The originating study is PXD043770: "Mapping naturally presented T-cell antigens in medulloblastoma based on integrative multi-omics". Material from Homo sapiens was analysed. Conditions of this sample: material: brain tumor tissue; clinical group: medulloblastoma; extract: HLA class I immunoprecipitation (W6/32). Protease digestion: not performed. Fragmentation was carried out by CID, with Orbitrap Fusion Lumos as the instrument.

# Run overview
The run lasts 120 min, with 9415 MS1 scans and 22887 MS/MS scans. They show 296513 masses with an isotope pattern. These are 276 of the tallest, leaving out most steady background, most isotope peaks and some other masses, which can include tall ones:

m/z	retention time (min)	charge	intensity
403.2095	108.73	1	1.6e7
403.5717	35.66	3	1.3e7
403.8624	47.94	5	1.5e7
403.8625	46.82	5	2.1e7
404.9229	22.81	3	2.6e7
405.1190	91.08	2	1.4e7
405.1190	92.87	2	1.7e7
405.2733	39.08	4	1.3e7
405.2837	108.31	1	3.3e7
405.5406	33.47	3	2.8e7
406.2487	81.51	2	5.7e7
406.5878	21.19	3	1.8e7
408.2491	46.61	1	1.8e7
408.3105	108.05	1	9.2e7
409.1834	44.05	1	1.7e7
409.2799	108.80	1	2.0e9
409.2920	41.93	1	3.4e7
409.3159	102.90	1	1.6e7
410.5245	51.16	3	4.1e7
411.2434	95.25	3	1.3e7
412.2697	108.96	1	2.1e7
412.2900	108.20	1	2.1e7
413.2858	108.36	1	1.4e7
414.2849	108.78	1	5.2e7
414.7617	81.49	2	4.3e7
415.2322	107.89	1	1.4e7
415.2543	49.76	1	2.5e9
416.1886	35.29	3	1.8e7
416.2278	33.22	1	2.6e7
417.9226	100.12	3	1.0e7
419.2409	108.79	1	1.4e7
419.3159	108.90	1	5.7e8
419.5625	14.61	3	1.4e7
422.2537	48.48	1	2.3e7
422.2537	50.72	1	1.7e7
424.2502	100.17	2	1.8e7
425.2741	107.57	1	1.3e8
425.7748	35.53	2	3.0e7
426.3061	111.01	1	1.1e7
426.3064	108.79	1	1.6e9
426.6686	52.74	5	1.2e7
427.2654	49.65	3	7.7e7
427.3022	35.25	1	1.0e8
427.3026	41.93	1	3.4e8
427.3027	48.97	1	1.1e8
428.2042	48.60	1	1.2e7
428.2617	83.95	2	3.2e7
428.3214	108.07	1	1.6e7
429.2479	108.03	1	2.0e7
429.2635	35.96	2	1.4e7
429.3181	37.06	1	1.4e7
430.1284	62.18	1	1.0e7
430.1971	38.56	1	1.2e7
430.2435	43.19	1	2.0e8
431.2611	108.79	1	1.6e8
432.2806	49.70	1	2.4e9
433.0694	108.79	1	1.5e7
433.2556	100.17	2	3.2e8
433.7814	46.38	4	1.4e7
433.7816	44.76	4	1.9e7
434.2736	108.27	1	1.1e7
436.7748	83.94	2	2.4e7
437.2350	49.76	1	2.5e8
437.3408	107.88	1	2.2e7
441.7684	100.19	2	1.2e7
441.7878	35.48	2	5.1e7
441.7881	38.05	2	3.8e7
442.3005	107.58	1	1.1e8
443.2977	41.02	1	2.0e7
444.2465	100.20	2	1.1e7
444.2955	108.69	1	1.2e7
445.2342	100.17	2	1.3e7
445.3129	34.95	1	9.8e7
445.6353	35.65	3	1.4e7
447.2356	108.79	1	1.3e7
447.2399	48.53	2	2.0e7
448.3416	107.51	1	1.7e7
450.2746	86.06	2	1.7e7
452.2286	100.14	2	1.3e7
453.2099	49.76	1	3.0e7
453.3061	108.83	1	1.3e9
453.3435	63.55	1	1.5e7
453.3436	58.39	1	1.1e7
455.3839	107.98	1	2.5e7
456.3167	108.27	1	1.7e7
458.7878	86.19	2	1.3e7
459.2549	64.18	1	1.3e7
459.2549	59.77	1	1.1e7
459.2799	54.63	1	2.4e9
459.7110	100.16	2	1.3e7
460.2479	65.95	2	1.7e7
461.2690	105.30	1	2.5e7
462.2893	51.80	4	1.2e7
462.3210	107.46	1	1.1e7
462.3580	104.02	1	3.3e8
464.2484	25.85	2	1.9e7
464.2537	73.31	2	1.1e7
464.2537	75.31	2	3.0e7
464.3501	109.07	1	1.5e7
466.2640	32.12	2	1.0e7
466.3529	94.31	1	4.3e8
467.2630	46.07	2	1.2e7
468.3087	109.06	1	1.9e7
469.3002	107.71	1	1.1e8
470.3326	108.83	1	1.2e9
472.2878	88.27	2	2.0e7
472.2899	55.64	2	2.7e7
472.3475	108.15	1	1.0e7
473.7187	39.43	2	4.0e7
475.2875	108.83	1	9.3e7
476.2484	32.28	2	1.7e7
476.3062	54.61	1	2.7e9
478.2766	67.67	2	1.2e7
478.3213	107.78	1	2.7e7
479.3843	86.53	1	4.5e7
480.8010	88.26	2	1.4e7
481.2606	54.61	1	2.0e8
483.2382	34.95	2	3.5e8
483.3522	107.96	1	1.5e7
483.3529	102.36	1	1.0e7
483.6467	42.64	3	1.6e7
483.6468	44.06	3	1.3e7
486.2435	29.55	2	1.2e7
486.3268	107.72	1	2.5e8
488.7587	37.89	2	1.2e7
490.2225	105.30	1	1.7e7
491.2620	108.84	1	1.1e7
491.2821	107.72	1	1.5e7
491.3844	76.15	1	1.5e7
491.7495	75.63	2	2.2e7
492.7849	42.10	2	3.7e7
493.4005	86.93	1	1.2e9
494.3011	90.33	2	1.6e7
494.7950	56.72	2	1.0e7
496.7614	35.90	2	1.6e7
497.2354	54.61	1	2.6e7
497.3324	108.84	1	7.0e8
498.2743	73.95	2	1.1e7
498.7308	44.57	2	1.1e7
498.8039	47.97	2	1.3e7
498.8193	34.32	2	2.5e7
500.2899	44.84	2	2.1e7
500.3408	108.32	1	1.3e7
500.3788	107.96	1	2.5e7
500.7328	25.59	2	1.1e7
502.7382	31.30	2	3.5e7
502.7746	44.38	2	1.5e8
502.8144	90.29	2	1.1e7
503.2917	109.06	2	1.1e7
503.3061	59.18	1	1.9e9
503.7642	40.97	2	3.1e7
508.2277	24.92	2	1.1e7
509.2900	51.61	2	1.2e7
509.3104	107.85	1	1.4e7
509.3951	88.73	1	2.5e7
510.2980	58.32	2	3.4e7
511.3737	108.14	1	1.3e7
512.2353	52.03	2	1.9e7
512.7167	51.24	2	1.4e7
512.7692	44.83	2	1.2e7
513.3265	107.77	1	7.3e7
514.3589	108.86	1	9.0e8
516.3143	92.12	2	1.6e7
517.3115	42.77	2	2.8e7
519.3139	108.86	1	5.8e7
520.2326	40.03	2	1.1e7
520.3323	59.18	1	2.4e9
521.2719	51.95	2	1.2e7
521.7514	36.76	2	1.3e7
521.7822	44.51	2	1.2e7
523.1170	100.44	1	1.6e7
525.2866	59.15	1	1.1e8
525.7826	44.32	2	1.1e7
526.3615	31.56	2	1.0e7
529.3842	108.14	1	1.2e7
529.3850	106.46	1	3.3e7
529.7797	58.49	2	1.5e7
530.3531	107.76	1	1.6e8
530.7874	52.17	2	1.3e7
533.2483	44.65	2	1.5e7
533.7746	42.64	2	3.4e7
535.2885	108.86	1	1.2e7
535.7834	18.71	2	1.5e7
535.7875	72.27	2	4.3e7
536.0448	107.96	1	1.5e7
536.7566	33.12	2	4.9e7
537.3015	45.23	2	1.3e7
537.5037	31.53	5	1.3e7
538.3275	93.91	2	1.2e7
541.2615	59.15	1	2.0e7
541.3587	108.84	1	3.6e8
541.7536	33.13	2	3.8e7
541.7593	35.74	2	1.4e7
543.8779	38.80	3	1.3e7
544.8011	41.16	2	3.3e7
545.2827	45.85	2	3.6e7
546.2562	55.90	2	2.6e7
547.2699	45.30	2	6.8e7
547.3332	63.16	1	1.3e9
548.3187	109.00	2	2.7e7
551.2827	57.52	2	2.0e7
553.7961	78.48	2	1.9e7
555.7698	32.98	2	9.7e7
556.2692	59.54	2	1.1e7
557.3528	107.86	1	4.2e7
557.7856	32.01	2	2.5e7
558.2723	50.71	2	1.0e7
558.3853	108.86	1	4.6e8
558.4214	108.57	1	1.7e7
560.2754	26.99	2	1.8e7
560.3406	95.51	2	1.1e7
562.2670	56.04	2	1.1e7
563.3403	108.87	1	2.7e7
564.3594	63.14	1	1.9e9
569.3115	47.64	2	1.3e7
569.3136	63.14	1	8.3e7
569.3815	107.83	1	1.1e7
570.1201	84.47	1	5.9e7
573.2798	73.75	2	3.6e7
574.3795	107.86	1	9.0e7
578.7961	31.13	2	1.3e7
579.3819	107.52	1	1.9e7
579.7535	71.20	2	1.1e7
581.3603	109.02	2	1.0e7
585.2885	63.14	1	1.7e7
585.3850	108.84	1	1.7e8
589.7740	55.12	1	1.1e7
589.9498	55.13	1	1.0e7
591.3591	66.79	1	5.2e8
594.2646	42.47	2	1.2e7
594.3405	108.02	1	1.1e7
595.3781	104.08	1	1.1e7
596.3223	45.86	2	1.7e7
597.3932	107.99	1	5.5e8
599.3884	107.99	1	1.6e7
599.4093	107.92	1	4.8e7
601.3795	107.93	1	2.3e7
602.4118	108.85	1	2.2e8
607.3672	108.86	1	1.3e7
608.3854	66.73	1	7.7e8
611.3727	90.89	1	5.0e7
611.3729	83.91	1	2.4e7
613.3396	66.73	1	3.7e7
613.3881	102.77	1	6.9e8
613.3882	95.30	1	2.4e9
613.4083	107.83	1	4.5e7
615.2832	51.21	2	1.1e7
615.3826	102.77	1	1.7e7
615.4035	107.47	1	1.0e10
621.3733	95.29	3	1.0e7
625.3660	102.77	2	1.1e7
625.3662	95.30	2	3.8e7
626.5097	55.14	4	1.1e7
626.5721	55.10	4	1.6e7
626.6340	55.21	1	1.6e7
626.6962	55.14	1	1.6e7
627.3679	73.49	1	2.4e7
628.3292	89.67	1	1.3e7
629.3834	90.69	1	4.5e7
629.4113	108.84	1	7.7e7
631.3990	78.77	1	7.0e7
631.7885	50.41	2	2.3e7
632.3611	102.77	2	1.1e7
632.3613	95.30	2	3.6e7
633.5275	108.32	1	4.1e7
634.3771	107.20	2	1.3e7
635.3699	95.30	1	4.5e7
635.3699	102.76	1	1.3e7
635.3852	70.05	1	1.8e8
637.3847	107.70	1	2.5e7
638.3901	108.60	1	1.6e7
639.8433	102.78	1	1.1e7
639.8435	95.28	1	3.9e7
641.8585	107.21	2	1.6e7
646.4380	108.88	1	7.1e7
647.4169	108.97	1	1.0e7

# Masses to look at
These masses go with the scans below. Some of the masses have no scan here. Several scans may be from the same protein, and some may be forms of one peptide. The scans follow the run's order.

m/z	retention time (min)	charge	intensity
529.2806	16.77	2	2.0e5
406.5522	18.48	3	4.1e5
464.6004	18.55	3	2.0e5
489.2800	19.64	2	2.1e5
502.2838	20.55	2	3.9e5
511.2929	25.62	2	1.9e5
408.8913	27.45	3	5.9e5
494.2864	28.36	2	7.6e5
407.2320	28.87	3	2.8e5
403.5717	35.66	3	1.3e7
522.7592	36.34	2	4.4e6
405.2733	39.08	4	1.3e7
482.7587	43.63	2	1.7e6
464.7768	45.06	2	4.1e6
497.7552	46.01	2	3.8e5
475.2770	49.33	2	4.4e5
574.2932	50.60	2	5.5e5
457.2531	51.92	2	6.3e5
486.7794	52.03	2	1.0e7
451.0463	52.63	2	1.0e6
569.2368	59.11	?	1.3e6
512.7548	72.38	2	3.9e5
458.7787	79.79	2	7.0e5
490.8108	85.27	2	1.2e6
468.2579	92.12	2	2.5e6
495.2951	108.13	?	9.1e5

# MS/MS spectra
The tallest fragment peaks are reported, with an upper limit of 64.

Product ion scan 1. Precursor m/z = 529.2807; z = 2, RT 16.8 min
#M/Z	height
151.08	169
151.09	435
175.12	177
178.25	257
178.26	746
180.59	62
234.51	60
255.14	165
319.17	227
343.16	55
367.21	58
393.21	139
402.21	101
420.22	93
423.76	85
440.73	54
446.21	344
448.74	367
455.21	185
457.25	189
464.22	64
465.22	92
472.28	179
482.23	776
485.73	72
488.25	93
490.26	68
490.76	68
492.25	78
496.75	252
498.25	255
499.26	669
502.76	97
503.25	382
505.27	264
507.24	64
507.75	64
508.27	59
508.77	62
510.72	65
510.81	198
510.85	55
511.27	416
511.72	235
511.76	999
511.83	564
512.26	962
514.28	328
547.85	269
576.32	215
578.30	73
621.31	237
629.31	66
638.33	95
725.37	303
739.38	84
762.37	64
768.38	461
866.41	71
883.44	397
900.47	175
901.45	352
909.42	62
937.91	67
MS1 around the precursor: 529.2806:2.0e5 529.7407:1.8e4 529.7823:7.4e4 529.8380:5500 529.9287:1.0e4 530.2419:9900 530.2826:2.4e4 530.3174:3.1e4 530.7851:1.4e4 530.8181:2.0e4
Peak assignments: 175.12 (y1), 319.17 (y3), 482.23 (y4), 638.33 (y5), 393.21 (y6++), 457.25 (y7++), 420.22 (b4), 576.32 (b5), 739.38 (b6), 883.44 (b8), 464.22 (y4-H2O), 621.31 (y5-NH3), 768.38 (y6-NH3), 448.74 (y7-NH3++), 492.25 (y8-NH3++), 255.14 (b3-H2O), 402.21 (b4-H2O), 866.41 (b8-NH3)
Proposed peptides:
  GSKFRYSGR | 99%
From: Band 4.1-like protein 2 (EPB41L2, O43491) (or a close relative)

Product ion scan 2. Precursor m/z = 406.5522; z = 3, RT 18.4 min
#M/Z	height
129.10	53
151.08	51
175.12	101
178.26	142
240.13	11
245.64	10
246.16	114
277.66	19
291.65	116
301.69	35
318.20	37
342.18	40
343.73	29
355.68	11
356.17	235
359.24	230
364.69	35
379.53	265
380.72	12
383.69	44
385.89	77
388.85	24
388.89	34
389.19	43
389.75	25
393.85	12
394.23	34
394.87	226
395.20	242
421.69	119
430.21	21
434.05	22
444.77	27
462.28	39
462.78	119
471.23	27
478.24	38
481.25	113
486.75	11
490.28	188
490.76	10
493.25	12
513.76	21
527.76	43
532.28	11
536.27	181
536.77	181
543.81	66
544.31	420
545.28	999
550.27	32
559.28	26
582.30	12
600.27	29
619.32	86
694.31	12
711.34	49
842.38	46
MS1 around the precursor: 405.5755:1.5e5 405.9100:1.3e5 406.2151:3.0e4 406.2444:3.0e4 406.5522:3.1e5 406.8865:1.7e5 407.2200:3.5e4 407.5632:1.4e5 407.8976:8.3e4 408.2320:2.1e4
Peak assignments: 175.12 (y1), 246.16 (y2), 359.24 (y3), 490.28 (y4), 245.64 (y4++), 619.32 (y5), 481.25 (y8++), 545.28 (y9++), 364.69 (b6++), 430.21 (b7++), 486.75 (b8++), 536.27 (y9-H2O++), 536.77 (y9-NH3++), 240.13 (b2-NH3), 582.30 (b5-NH3), 291.65 (b5-NH3++), 711.34 (b6-NH3), 355.68 (b6-H2O++), 356.17 (b6-NH3++), 842.38 (b7-NH3), 421.69 (b7-NH3++), 478.24 (b8-NH3++), 513.76 (b9-NH3++), 471.23 (int QRGE)
Proposed peptides:
  KQRGEEMIAR | 99%
From: Dystonin (DST, Q03001)

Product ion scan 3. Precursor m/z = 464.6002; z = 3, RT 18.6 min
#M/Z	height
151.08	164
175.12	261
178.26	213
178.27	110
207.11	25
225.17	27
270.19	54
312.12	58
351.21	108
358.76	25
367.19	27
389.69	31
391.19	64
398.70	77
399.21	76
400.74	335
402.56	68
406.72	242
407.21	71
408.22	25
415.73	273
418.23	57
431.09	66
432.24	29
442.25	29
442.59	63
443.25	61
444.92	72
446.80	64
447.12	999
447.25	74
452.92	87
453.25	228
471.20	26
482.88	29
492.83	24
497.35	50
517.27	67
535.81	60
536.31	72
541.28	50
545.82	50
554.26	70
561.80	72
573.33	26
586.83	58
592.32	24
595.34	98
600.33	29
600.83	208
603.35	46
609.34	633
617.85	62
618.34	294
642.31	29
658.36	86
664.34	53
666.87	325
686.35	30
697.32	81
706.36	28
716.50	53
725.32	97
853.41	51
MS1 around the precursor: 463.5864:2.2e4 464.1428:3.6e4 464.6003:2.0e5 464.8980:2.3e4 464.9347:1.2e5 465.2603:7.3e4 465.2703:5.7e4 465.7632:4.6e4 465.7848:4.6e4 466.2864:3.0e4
Peak assignments: 175.12 (y1), 391.19 (y3), 554.26 (y4), 725.32 (y6), 853.41 (y7), 561.80 (y9++), 618.34 (y10++), 270.19 (b2), 609.34 (b10++), 535.81 (b9-H2O++), 600.33 (b10-H2O++), 600.83 (b10-NH3++), 536.31 (b9-H2O++ M+1)
Proposed peptides:
  RLLRKGNYSER | 99%
From: Histone H2A type 1-B/E (H2AC4, P04908) (or a close relative)

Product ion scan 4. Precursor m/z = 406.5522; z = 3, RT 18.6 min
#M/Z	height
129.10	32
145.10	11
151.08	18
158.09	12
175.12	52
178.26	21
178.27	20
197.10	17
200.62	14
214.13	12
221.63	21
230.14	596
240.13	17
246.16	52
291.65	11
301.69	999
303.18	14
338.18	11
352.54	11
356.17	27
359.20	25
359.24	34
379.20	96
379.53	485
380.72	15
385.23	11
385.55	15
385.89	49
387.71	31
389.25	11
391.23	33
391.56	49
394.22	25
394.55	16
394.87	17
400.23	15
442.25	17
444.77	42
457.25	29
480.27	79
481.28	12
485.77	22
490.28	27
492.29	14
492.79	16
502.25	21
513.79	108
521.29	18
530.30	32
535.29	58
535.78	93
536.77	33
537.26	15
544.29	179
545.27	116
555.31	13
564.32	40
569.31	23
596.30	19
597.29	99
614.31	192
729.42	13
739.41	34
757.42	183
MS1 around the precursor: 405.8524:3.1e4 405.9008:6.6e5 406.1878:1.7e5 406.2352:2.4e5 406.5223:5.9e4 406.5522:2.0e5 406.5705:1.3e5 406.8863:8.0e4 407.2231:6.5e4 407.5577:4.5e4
Same precursor as scan 2 and at about the same time. Recurring here: that scan's y1, y2, y3, y4 and y9++.
Peak assignments: 175.12 (y1), 246.16 (y2), 359.24 (y3), 490.28 (y4), 545.27 (y9++), 158.09 (y1-NH3), 536.77 (y9-NH3++), 240.13 (b2-NH3), 291.65 (b5-NH3++), 356.17 (b6-NH3++)
Proposed peptides:
  KQRGEEMIAR | 90%
From: Dystonin (DST, Q03001)

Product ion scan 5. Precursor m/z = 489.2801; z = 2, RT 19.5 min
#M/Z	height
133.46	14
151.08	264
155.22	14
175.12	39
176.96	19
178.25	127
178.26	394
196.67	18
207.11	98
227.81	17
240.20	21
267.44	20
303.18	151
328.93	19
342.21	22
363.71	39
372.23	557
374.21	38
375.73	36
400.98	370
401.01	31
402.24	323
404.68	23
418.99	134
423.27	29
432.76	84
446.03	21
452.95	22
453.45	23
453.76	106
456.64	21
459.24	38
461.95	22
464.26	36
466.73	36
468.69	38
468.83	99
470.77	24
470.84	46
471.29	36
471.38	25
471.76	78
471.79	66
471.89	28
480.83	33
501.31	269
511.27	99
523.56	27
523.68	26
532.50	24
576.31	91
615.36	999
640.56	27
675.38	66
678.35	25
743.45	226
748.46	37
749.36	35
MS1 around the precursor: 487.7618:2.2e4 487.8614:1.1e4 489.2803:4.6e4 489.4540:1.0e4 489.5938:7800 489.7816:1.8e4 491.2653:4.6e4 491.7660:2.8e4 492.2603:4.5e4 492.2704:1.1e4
Peak assignments: 175.12 (y1), 303.18 (y3), 402.24 (y4), 501.31 (y5), 615.36 (y6), 743.45 (y7), 372.23 (y7++), 453.76 (y8++), 576.31 (b5), 675.38 (b6), 363.71 (y7-NH3++), 207.11 (a2), 342.21 (int KNV)
Proposed peptides:
  AYKNVVGAR | 99%
From: 14-3-3 protein gamma (YWHAG, P61981) (or a close relative)

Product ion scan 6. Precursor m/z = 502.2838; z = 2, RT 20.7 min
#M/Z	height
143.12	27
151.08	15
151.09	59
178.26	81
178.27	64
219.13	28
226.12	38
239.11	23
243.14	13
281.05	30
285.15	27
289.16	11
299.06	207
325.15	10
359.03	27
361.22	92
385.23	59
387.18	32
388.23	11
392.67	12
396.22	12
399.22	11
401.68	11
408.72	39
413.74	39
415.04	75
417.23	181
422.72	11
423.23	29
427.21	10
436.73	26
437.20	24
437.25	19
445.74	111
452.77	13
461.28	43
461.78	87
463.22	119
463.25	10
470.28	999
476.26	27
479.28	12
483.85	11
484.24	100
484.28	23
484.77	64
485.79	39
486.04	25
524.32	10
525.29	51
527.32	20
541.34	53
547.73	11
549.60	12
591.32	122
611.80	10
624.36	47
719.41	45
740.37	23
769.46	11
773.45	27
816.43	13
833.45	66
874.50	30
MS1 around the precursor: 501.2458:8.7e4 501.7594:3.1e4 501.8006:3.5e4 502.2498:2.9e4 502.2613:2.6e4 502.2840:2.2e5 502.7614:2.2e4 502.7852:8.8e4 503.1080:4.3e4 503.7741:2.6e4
Peak assignments: 219.13 (y2), 463.22 (y4), 591.32 (y5), 719.41 (y6), 833.45 (y7), 417.23 (y7++), 285.15 (b3), 541.34 (b5), 436.73 (b8++), 399.22 (y4-CH4SO), 527.32 (y5-CH4SO), 769.46 (y7-CH4SO), 816.43 (y7-NH3), 385.23 (y7-CH4SO++), 408.72 (y7-NH3++), 396.22 (b4-NH3), 524.32 (b5-NH3), 143.12 (a2), 470.28 (parent-CH4SO++)
Proposed peptides:
  GLNKKPM[Oxidation]SL | 99%
From: Microtubule-associated protein 4 (MAP4, P27816)

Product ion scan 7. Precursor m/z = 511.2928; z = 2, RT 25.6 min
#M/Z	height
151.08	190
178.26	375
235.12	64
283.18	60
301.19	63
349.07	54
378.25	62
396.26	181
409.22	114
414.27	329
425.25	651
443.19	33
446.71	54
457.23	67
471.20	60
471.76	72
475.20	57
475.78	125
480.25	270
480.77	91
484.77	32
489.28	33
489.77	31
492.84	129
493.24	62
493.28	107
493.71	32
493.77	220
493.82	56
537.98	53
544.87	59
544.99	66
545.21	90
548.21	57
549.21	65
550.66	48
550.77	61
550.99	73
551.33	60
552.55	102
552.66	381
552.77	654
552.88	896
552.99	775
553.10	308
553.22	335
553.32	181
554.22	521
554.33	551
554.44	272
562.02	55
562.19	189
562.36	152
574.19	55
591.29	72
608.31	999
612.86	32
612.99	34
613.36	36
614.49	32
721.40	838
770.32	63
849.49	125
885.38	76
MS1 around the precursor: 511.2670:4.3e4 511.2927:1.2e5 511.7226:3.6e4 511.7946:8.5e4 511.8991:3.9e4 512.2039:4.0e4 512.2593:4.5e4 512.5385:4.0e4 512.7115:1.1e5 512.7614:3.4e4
Peak assignments: 409.22 (y3), 480.25 (y4), 608.31 (y5), 721.40 (y6), 849.49 (y7), 425.25 (y7++), 475.78 (y8++), 301.19 (b3), 414.27 (b4), 613.36 (b6), 591.29 (y5-NH3), 283.18 (b3-H2O), 396.26 (b4-H2O)
Proposed peptides:
  ATKIQASFR | 99%
From: Neuromodulin (GAP43, P17677)

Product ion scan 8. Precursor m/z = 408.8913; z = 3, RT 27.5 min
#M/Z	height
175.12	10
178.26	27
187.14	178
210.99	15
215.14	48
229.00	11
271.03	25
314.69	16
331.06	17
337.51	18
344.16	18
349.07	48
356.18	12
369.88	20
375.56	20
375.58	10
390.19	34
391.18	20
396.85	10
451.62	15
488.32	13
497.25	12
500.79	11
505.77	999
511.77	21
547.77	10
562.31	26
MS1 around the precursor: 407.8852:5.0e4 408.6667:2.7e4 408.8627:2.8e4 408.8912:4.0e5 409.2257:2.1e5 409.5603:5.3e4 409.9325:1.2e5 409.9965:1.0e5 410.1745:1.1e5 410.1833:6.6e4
Peak assignments: 175.12 (y1), 356.18 (y5++), 505.77 (y7++), 337.51 (y7+++), 562.31 (y8++), 215.14 (b2), 497.25 (y7-NH3++), 187.14 (a2)
Proposed peptides:
  TLWLREHNR | 75%
  TIWLREHNR | 25%
From: Prostaglandin G/H synthase 1 (PTGS1, P23219) (or a close relative)

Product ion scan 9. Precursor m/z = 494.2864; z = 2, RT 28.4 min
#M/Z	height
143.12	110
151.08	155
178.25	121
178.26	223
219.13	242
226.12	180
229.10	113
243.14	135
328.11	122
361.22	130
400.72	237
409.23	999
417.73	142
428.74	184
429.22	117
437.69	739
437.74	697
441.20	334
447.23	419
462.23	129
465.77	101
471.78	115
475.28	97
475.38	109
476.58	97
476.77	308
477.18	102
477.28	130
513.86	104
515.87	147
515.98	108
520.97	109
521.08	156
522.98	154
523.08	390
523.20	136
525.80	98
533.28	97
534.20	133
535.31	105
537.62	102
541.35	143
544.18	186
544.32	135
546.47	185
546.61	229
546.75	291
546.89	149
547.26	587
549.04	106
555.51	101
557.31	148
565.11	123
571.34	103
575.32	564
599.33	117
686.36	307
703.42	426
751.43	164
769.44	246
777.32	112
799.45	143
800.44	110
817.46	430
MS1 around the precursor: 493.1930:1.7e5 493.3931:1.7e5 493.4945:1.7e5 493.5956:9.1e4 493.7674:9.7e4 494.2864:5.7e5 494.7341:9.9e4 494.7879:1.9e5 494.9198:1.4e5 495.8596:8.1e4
Against scan 6, the neutral mass is about 15.99 Da lighter. Shared peaks include that scan's b5 and y2. Moved by the same mass, divided by the ion's charge: scan 6's b8++ to 428.74, y4 to 447.23, y5 to 575.32, y6 to 703.42, y7 to 817.46.
Peak assignments: 219.13 (y2), 447.23 (y4), 575.32 (y5), 703.42 (y6), 817.46 (y7), 409.23 (y7++), 465.77 (y8++), 541.35 (b5), 769.44 (b7), 428.74 (b8++), 429.22 (y4-H2O), 557.31 (y5-H2O), 799.45 (y7-H2O), 400.72 (y7-NH3++), 751.43 (b7-H2O), 143.12 (a2)
Proposed peptides:
  GLNKKPMSL | 99%
From: Microtubule-associated protein 4 (MAP4, P27816)

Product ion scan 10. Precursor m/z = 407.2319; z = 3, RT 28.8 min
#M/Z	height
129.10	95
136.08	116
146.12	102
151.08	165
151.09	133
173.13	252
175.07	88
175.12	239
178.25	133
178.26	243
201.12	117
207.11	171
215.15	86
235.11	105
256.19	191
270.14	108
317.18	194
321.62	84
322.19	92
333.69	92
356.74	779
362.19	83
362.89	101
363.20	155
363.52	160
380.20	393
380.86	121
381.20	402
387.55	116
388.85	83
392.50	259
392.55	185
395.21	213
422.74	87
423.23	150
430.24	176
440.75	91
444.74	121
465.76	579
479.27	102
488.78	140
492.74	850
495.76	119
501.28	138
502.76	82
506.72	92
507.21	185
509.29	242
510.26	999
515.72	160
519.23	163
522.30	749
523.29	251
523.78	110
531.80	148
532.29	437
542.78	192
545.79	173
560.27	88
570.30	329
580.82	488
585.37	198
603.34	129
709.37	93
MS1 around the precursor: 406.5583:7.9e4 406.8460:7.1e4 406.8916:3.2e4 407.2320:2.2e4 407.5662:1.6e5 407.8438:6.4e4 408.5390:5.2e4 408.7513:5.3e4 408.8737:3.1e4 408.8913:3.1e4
Peak assignments: 175.12 (y1), 322.19 (y2), 423.23 (y3), 570.30 (y4), 488.78 (y7++), 532.29 (y8++), 381.20 (b3), 709.37 (y5-NH3), 523.78 (y8-NH3++), 317.18 (b5-NH3++), 440.75 (b7-H2O++)
Proposed peptides:
  RSHLRFTFR | 99%
From: Dedicator of cytokinesis protein 1 (DOCK1, Q14185)

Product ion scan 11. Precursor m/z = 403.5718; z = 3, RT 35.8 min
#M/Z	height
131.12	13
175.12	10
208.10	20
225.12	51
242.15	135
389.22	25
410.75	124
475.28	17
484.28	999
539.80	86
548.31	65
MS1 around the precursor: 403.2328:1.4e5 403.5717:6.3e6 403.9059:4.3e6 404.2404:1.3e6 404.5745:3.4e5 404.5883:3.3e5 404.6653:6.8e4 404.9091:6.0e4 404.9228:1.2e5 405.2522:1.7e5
Peak assignments: 175.12 (y1), 410.75 (y7++), 484.28 (y8++), 548.31 (y9++), 242.15 (b2), 389.22 (b3), 539.80 (y9-NH3++), 225.12 (b2-NH3)
Proposed peptides:
  LQFPVGRVHR | 90%
From: Histone H2A type 1-B/E (H2AC4, P04908) (or a close relative)

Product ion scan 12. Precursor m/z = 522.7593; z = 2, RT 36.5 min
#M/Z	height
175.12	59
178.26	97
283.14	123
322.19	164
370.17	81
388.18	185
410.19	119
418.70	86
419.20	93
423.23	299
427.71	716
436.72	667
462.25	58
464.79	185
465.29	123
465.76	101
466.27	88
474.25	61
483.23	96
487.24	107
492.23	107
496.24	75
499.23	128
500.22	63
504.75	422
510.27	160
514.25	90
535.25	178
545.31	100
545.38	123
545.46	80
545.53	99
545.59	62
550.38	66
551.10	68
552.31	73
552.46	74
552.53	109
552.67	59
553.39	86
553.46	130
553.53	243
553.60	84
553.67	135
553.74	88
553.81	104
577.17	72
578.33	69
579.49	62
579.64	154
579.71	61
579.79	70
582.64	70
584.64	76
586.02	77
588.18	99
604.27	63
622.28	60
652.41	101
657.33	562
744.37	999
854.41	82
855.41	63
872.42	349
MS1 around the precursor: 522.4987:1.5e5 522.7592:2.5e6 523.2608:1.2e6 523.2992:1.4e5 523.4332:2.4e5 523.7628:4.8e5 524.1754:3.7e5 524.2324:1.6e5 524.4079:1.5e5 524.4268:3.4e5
Peak assignments: 175.12 (y1), 322.19 (y2), 423.23 (y3), 510.27 (y4), 657.33 (y5), 744.37 (y6), 872.42 (y7), 436.72 (y7++), 487.24 (y8++), 388.18 (b4), 535.25 (b5), 622.28 (b6), 854.41 (y7-H2O), 855.41 (y7-NH3), 427.71 (y7-H2O++), 283.14 (b3-H2O), 370.17 (b4-H2O), 604.27 (b6-H2O), 483.23 (int FSTF)
Proposed peptides:
  ATQSFSTFR | 99%
From: Cullin-7 (CUL7, Q14999)

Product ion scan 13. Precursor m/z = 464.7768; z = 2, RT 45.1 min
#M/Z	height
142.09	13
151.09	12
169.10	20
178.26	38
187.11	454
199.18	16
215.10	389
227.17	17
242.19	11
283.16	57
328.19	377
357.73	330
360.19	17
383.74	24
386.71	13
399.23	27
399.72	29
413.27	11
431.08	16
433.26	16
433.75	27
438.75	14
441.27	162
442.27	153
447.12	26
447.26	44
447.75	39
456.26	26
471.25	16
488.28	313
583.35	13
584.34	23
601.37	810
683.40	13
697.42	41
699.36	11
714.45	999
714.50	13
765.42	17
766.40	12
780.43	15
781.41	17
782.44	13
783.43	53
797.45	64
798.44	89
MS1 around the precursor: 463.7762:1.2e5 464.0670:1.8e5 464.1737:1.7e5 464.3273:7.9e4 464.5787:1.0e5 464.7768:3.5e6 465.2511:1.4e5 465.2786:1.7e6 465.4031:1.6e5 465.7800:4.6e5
Peak assignments: 360.19 (y3), 488.28 (y4), 601.37 (y5), 714.45 (y6), 357.73 (y6++), 215.10 (b2), 328.19 (b3), 441.27 (b4), 683.40 (b6), 797.45 (b7), 399.23 (b7++), 471.25 (y4-NH3), 584.34 (y5-NH3), 697.42 (y6-NH3), 780.43 (b7-NH3), 187.11 (a2), 413.27 (a4), 456.26 (parent-NH3++), 199.18 (int II-CO), 227.17 (int II), 242.19 (int IK)
Proposed peptides:
  DVIIKNNL | 99%
From: Guanine nucleotide-binding protein G(i) subunit alpha-3 (GNAI3, P08754) (or a close relative)

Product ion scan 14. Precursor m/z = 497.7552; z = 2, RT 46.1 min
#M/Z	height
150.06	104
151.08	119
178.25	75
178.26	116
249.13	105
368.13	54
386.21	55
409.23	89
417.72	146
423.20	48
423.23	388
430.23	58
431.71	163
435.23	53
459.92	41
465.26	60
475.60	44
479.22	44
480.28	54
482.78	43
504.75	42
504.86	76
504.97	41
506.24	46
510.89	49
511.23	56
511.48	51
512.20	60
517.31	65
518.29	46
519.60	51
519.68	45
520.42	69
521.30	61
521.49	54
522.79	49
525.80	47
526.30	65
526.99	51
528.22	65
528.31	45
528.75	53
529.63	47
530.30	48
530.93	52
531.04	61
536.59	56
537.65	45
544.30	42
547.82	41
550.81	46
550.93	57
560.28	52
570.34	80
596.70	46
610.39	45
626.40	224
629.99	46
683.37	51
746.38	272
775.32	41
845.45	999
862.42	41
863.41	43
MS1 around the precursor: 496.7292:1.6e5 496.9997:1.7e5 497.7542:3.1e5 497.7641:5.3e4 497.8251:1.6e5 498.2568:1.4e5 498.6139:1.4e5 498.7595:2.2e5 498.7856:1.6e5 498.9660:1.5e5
Peak assignments: 150.06 (y1), 249.13 (y2), 560.28 (y5), 435.23 (b4), 746.38 (b7), 845.45 (b8), 423.23 (b8++)
Proposed peptides:
  SPIHPDVVM | 80%
From: Excitatory amino acid transporter 2 (SLC1A2, P43004), if the peptide is right

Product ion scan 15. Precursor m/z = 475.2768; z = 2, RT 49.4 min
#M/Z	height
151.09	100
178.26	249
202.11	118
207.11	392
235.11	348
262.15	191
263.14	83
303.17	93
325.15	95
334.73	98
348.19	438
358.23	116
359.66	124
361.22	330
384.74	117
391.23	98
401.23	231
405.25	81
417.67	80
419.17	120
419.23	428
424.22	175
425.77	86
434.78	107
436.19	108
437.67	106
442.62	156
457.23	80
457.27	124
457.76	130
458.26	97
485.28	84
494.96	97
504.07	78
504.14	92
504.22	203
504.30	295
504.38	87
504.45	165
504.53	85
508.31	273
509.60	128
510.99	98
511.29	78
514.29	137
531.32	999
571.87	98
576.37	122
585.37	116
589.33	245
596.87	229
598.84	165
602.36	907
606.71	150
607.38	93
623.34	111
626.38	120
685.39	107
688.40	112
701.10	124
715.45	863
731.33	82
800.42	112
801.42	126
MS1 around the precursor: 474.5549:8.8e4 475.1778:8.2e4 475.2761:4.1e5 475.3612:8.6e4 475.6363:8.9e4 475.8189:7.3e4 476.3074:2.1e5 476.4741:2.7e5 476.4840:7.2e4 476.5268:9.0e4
Peak assignments: 262.15 (y2), 361.22 (y3), 531.32 (y5), 602.36 (y6), 715.45 (y7), 358.23 (y7++), 235.11 (b2), 348.19 (b3), 419.23 (b4), 589.33 (b6), 688.40 (b7), 207.11 (a2), 391.23 (a4)
Proposed peptides:
  AYLAGLVSR | 99%
From: Heat shock 70 kDa protein 12B (HSPA12B, Q96MM6)

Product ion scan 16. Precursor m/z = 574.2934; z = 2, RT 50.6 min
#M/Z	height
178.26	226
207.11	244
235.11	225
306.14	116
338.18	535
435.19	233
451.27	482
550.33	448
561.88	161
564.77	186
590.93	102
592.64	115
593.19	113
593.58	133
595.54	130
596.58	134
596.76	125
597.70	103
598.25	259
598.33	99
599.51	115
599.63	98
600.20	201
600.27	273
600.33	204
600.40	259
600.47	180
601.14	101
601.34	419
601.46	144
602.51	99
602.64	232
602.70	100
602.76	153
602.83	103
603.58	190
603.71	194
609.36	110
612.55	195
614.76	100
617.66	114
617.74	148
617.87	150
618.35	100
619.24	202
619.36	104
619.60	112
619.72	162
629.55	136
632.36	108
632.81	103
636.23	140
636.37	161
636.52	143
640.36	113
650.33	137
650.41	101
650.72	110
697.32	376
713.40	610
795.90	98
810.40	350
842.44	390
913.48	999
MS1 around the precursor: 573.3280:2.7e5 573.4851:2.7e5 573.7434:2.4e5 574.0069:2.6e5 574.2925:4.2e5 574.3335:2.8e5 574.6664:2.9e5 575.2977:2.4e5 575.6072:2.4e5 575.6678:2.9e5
Peak assignments: 338.18 (y2), 451.27 (y3), 550.33 (y4), 713.40 (y5), 842.44 (y6), 913.48 (y7), 235.11 (b2), 306.14 (b3), 435.19 (b4), 598.25 (b5), 697.32 (b6), 810.40 (b7), 207.11 (a2)
Proposed peptides:
  AYAEYVIYR | 99%
From: Poly [ADP-ribose] polymerase tankyrase-1 (TNKS, O95271)

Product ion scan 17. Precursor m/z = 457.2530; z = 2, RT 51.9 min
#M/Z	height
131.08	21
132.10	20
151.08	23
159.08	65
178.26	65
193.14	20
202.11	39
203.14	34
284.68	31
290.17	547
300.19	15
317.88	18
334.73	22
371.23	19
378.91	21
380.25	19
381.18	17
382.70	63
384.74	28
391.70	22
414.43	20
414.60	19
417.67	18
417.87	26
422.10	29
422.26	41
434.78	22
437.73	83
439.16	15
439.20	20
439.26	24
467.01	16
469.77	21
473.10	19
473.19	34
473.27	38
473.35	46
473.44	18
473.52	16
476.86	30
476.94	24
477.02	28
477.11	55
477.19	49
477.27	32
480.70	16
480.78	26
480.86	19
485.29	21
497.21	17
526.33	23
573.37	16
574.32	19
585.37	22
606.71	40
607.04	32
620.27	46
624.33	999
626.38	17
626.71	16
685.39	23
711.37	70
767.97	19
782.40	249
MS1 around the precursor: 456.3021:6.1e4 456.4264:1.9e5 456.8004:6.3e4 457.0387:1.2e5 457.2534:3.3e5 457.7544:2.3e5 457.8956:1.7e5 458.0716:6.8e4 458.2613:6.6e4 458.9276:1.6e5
Peak assignments: 132.10 (y1), 203.14 (y2), 290.17 (y3), 574.32 (y6), 624.33 (b6), 711.37 (b7), 782.40 (b8), 371.23 (y4-H2O), 131.08 (int SA-CO), 159.08 (int SA)
Proposed peptides:
  LPEQGVSAL | 70%
  EPINGLSAL | 25%
From: Tripartite motif-containing protein 3 (TRIM3, O75382), if the peptide is right

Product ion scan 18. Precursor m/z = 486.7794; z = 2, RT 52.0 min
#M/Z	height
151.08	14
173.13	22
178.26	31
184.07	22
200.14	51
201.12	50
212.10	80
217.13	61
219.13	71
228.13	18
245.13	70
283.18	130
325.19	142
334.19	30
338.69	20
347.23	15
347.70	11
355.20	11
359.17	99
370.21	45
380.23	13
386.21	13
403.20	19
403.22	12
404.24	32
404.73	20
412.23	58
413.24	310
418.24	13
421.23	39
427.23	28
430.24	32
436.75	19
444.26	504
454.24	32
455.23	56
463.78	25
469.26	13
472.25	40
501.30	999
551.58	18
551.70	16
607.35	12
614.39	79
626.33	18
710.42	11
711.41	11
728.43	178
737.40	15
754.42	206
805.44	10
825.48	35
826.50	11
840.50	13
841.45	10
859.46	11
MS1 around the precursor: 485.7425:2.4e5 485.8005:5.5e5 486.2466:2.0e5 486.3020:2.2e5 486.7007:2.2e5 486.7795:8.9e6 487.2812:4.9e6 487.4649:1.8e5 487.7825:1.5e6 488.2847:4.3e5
Peak assignments: 219.13 (y2), 347.23 (y3), 501.30 (y5), 614.39 (y6), 728.43 (y7), 825.48 (y8), 413.24 (y8++), 245.13 (b2), 359.17 (b3), 472.25 (b4), 626.33 (b6), 754.42 (b7), 841.45 (b8), 421.23 (b8++), 201.12 (y2-H2O), 710.42 (y7-H2O), 711.41 (y7-NH3), 404.73 (y8-NH3++), 454.24 (b4-H2O), 455.23 (b4-NH3), 737.40 (b7-NH3), 412.23 (b8-H2O++), 217.13 (a2), 444.26 (a4), 200.14 (int NI-CO), 212.10 (int PN), 228.13 (int NI), 283.18 (int PGK), 325.19 (int PNI), 370.21 (int PGKS), 607.35 (int PNIPGK)
Proposed peptides:
  FPNIPGKSL | 99%
From: Sphingolipid delta(4)-desaturase DES1 (DEGS1, O15121)

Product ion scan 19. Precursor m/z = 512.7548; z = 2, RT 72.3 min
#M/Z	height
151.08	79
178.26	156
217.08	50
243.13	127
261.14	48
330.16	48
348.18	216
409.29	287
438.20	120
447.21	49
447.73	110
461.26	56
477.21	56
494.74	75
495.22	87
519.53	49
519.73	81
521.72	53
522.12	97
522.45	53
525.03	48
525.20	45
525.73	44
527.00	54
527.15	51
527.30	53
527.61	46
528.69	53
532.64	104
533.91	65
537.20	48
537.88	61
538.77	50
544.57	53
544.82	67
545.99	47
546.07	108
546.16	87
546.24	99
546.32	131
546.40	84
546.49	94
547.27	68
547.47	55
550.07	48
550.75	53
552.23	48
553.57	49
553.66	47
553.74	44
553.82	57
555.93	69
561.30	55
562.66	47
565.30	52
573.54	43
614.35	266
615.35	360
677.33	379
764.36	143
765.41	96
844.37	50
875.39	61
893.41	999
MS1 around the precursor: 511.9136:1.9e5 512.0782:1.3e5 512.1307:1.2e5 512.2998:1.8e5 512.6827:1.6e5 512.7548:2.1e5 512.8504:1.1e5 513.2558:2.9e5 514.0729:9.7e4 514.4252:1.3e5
Peak assignments: 261.14 (y2), 348.18 (y3), 677.33 (b6), 764.36 (b7), 893.41 (b8), 243.13 (y2-H2O), 330.16 (y3-H2O), 875.39 (b8-H2O)
Proposed peptides:
  MPFTTVSEL | 99%
From: Mediator of RNA polymerase II transcription subunit 24 (MED24, O75448)

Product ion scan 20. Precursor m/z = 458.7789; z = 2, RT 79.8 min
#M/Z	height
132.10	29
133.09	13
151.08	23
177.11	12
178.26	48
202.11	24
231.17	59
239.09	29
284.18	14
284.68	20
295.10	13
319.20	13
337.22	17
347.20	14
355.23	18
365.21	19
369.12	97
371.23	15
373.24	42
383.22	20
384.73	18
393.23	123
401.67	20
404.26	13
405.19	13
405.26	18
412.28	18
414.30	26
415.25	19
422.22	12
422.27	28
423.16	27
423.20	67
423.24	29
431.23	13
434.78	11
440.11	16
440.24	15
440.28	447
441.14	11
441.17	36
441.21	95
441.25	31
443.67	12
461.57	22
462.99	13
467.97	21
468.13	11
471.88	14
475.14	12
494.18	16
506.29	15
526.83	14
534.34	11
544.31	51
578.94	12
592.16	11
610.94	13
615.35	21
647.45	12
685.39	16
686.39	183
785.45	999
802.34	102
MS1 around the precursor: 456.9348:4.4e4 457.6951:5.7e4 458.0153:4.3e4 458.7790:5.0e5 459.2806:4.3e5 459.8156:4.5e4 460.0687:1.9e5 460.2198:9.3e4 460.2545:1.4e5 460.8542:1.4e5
Peak assignments: 132.10 (y1), 231.17 (y2), 373.24 (y4), 431.23 (b4), 544.31 (b5), 615.35 (b6), 686.39 (b7), 785.45 (b8)
Proposed peptides:
  APVYLAAVL | 95%
  APVYLAAVI | 5%
From: Histone H2A type 1-B/E (H2AC4, P04908) (or a close relative)

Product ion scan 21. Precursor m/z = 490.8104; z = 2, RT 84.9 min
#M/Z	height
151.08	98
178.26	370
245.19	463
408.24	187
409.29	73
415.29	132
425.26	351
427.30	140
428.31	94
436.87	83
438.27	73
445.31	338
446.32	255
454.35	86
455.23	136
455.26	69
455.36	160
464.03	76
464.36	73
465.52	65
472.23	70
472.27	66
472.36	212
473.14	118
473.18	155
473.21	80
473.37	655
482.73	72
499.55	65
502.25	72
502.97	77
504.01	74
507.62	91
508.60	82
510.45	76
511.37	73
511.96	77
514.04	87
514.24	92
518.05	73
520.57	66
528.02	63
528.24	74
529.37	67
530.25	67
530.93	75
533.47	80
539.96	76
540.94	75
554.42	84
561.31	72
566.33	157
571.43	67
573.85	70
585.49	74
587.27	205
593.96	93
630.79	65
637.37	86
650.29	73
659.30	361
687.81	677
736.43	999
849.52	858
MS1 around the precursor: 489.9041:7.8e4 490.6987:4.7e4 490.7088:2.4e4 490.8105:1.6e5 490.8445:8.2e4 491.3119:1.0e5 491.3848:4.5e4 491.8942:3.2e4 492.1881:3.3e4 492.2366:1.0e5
Peak assignments: 245.19 (y2), 415.29 (y4), 438.27 (b4), 566.33 (b5), 637.37 (b6), 736.43 (b7), 849.52 (b8)
Proposed peptides:
  LPNIQAVLL | 98%
From: Histone H2A type 1-B/E (H2AC4, P04908) (or a close relative)

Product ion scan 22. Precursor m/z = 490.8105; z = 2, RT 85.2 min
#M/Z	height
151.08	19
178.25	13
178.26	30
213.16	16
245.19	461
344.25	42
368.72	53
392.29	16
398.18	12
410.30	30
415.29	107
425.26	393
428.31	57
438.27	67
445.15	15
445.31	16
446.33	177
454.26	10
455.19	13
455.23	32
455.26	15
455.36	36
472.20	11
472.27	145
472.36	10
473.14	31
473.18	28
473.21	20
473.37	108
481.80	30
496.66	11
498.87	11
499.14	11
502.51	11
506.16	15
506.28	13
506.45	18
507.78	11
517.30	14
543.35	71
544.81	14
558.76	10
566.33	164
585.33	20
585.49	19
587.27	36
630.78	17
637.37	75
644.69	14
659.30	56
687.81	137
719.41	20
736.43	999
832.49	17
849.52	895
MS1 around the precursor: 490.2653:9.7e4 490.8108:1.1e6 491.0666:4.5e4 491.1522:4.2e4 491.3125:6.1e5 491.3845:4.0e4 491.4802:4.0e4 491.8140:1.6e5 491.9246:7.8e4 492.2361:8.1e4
Same precursor as scan 21 and at about the same time. Recurring here: that scan's b4, b5, b6, b7, b8, y2 and y4.
Peak assignments: 245.19 (y2), 344.25 (y3), 415.29 (y4), 543.35 (y5), 438.27 (b4), 566.33 (b5), 637.37 (b6), 736.43 (b7), 849.52 (b8), 719.41 (b7-NH3), 832.49 (b8-NH3), 481.80 (parent-H2O++), 213.16 (int VL)
Proposed peptides:
  LPNIQAVLL | 99%
From: Histone H2A type 1-B/E (H2AC4, P04908) (or a close relative)

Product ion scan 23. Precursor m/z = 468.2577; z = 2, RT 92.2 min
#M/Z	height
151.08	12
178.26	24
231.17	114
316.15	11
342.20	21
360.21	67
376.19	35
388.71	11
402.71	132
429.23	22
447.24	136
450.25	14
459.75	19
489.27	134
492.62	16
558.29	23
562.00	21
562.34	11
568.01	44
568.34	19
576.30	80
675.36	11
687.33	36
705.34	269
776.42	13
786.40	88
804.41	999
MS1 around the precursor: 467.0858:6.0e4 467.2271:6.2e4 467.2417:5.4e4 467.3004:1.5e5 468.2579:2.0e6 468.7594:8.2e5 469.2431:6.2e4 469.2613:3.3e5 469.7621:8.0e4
Peak assignments: 231.17 (y2), 360.21 (y3), 447.24 (y4), 675.36 (y6), 376.19 (b3), 489.27 (b4), 576.30 (b5), 705.34 (b6), 804.41 (b7), 342.20 (y3-H2O), 429.23 (y4-H2O), 558.29 (b5-H2O), 687.33 (b6-H2O), 786.40 (b7-H2O), 776.42 (a7), 316.15 (int DLS)
Proposed peptides:
  IFDLSEVL | 98%
From: mRNA decay activator protein ZFP36L1 (ZFP36L1, Q07352)

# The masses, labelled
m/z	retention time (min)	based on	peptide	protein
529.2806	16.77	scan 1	GSKFRYSGR	EPB41L2 (or a close relative)
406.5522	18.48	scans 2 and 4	KQRGEEMIAR	DST
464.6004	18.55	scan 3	RLLRKGNYSER	H2AC4 (or a close relative)
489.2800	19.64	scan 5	AYKNVVGAR	YWHAG (or a close relative)
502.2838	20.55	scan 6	GLNKKPM[Oxidation]SL	MAP4
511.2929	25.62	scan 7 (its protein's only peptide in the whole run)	ATKIQASFR	GAP43 (rests on one peptide)
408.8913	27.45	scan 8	TLWLREHNR (I or L uncertain)	PTGS1 (or a close relative)
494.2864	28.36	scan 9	GLNKKPMSL	MAP4
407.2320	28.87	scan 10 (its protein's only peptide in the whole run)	RSHLRFTFR	DOCK1 (rests on one peptide)
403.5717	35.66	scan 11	LQFPVGRVHR	H2AC4 (or a close relative)
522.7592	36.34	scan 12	ATQSFSTFR	CUL7
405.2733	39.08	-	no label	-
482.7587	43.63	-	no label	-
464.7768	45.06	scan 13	DVIIKNNL	GNAI3 (or a close relative)
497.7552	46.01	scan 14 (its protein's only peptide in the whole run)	SPIHPDVVM (uncertain)	SLC1A2, if the peptide is right (rests on one peptide)
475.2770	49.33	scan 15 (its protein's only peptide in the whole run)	AYLAGLVSR	HSPA12B (rests on one peptide)
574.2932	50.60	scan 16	AYAEYVIYR	TNKS
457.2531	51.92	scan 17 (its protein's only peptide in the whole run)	LPEQGVSAL (uncertain)	TRIM3, if the peptide is right (rests on one peptide)
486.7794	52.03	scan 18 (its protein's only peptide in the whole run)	FPNIPGKSL	DEGS1 (rests on one peptide)
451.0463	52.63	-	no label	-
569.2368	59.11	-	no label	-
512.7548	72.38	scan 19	MPFTTVSEL	MED24
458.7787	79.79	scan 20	APVYLAAVL	H2AC4 (or a close relative)
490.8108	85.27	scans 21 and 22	LPNIQAVLL	H2AC4 (or a close relative)
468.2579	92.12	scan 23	IFDLSEVL	ZFP36L1
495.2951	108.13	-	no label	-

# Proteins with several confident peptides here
- Scans 3, 11, 20, 21 and 22: 4 peptides of Histone H2A type 1-B/E (H2AC4, P04908). These scans cover residues 24-43, 48-56 and 109-117 of its 130 residues. Each could also come from a close relative.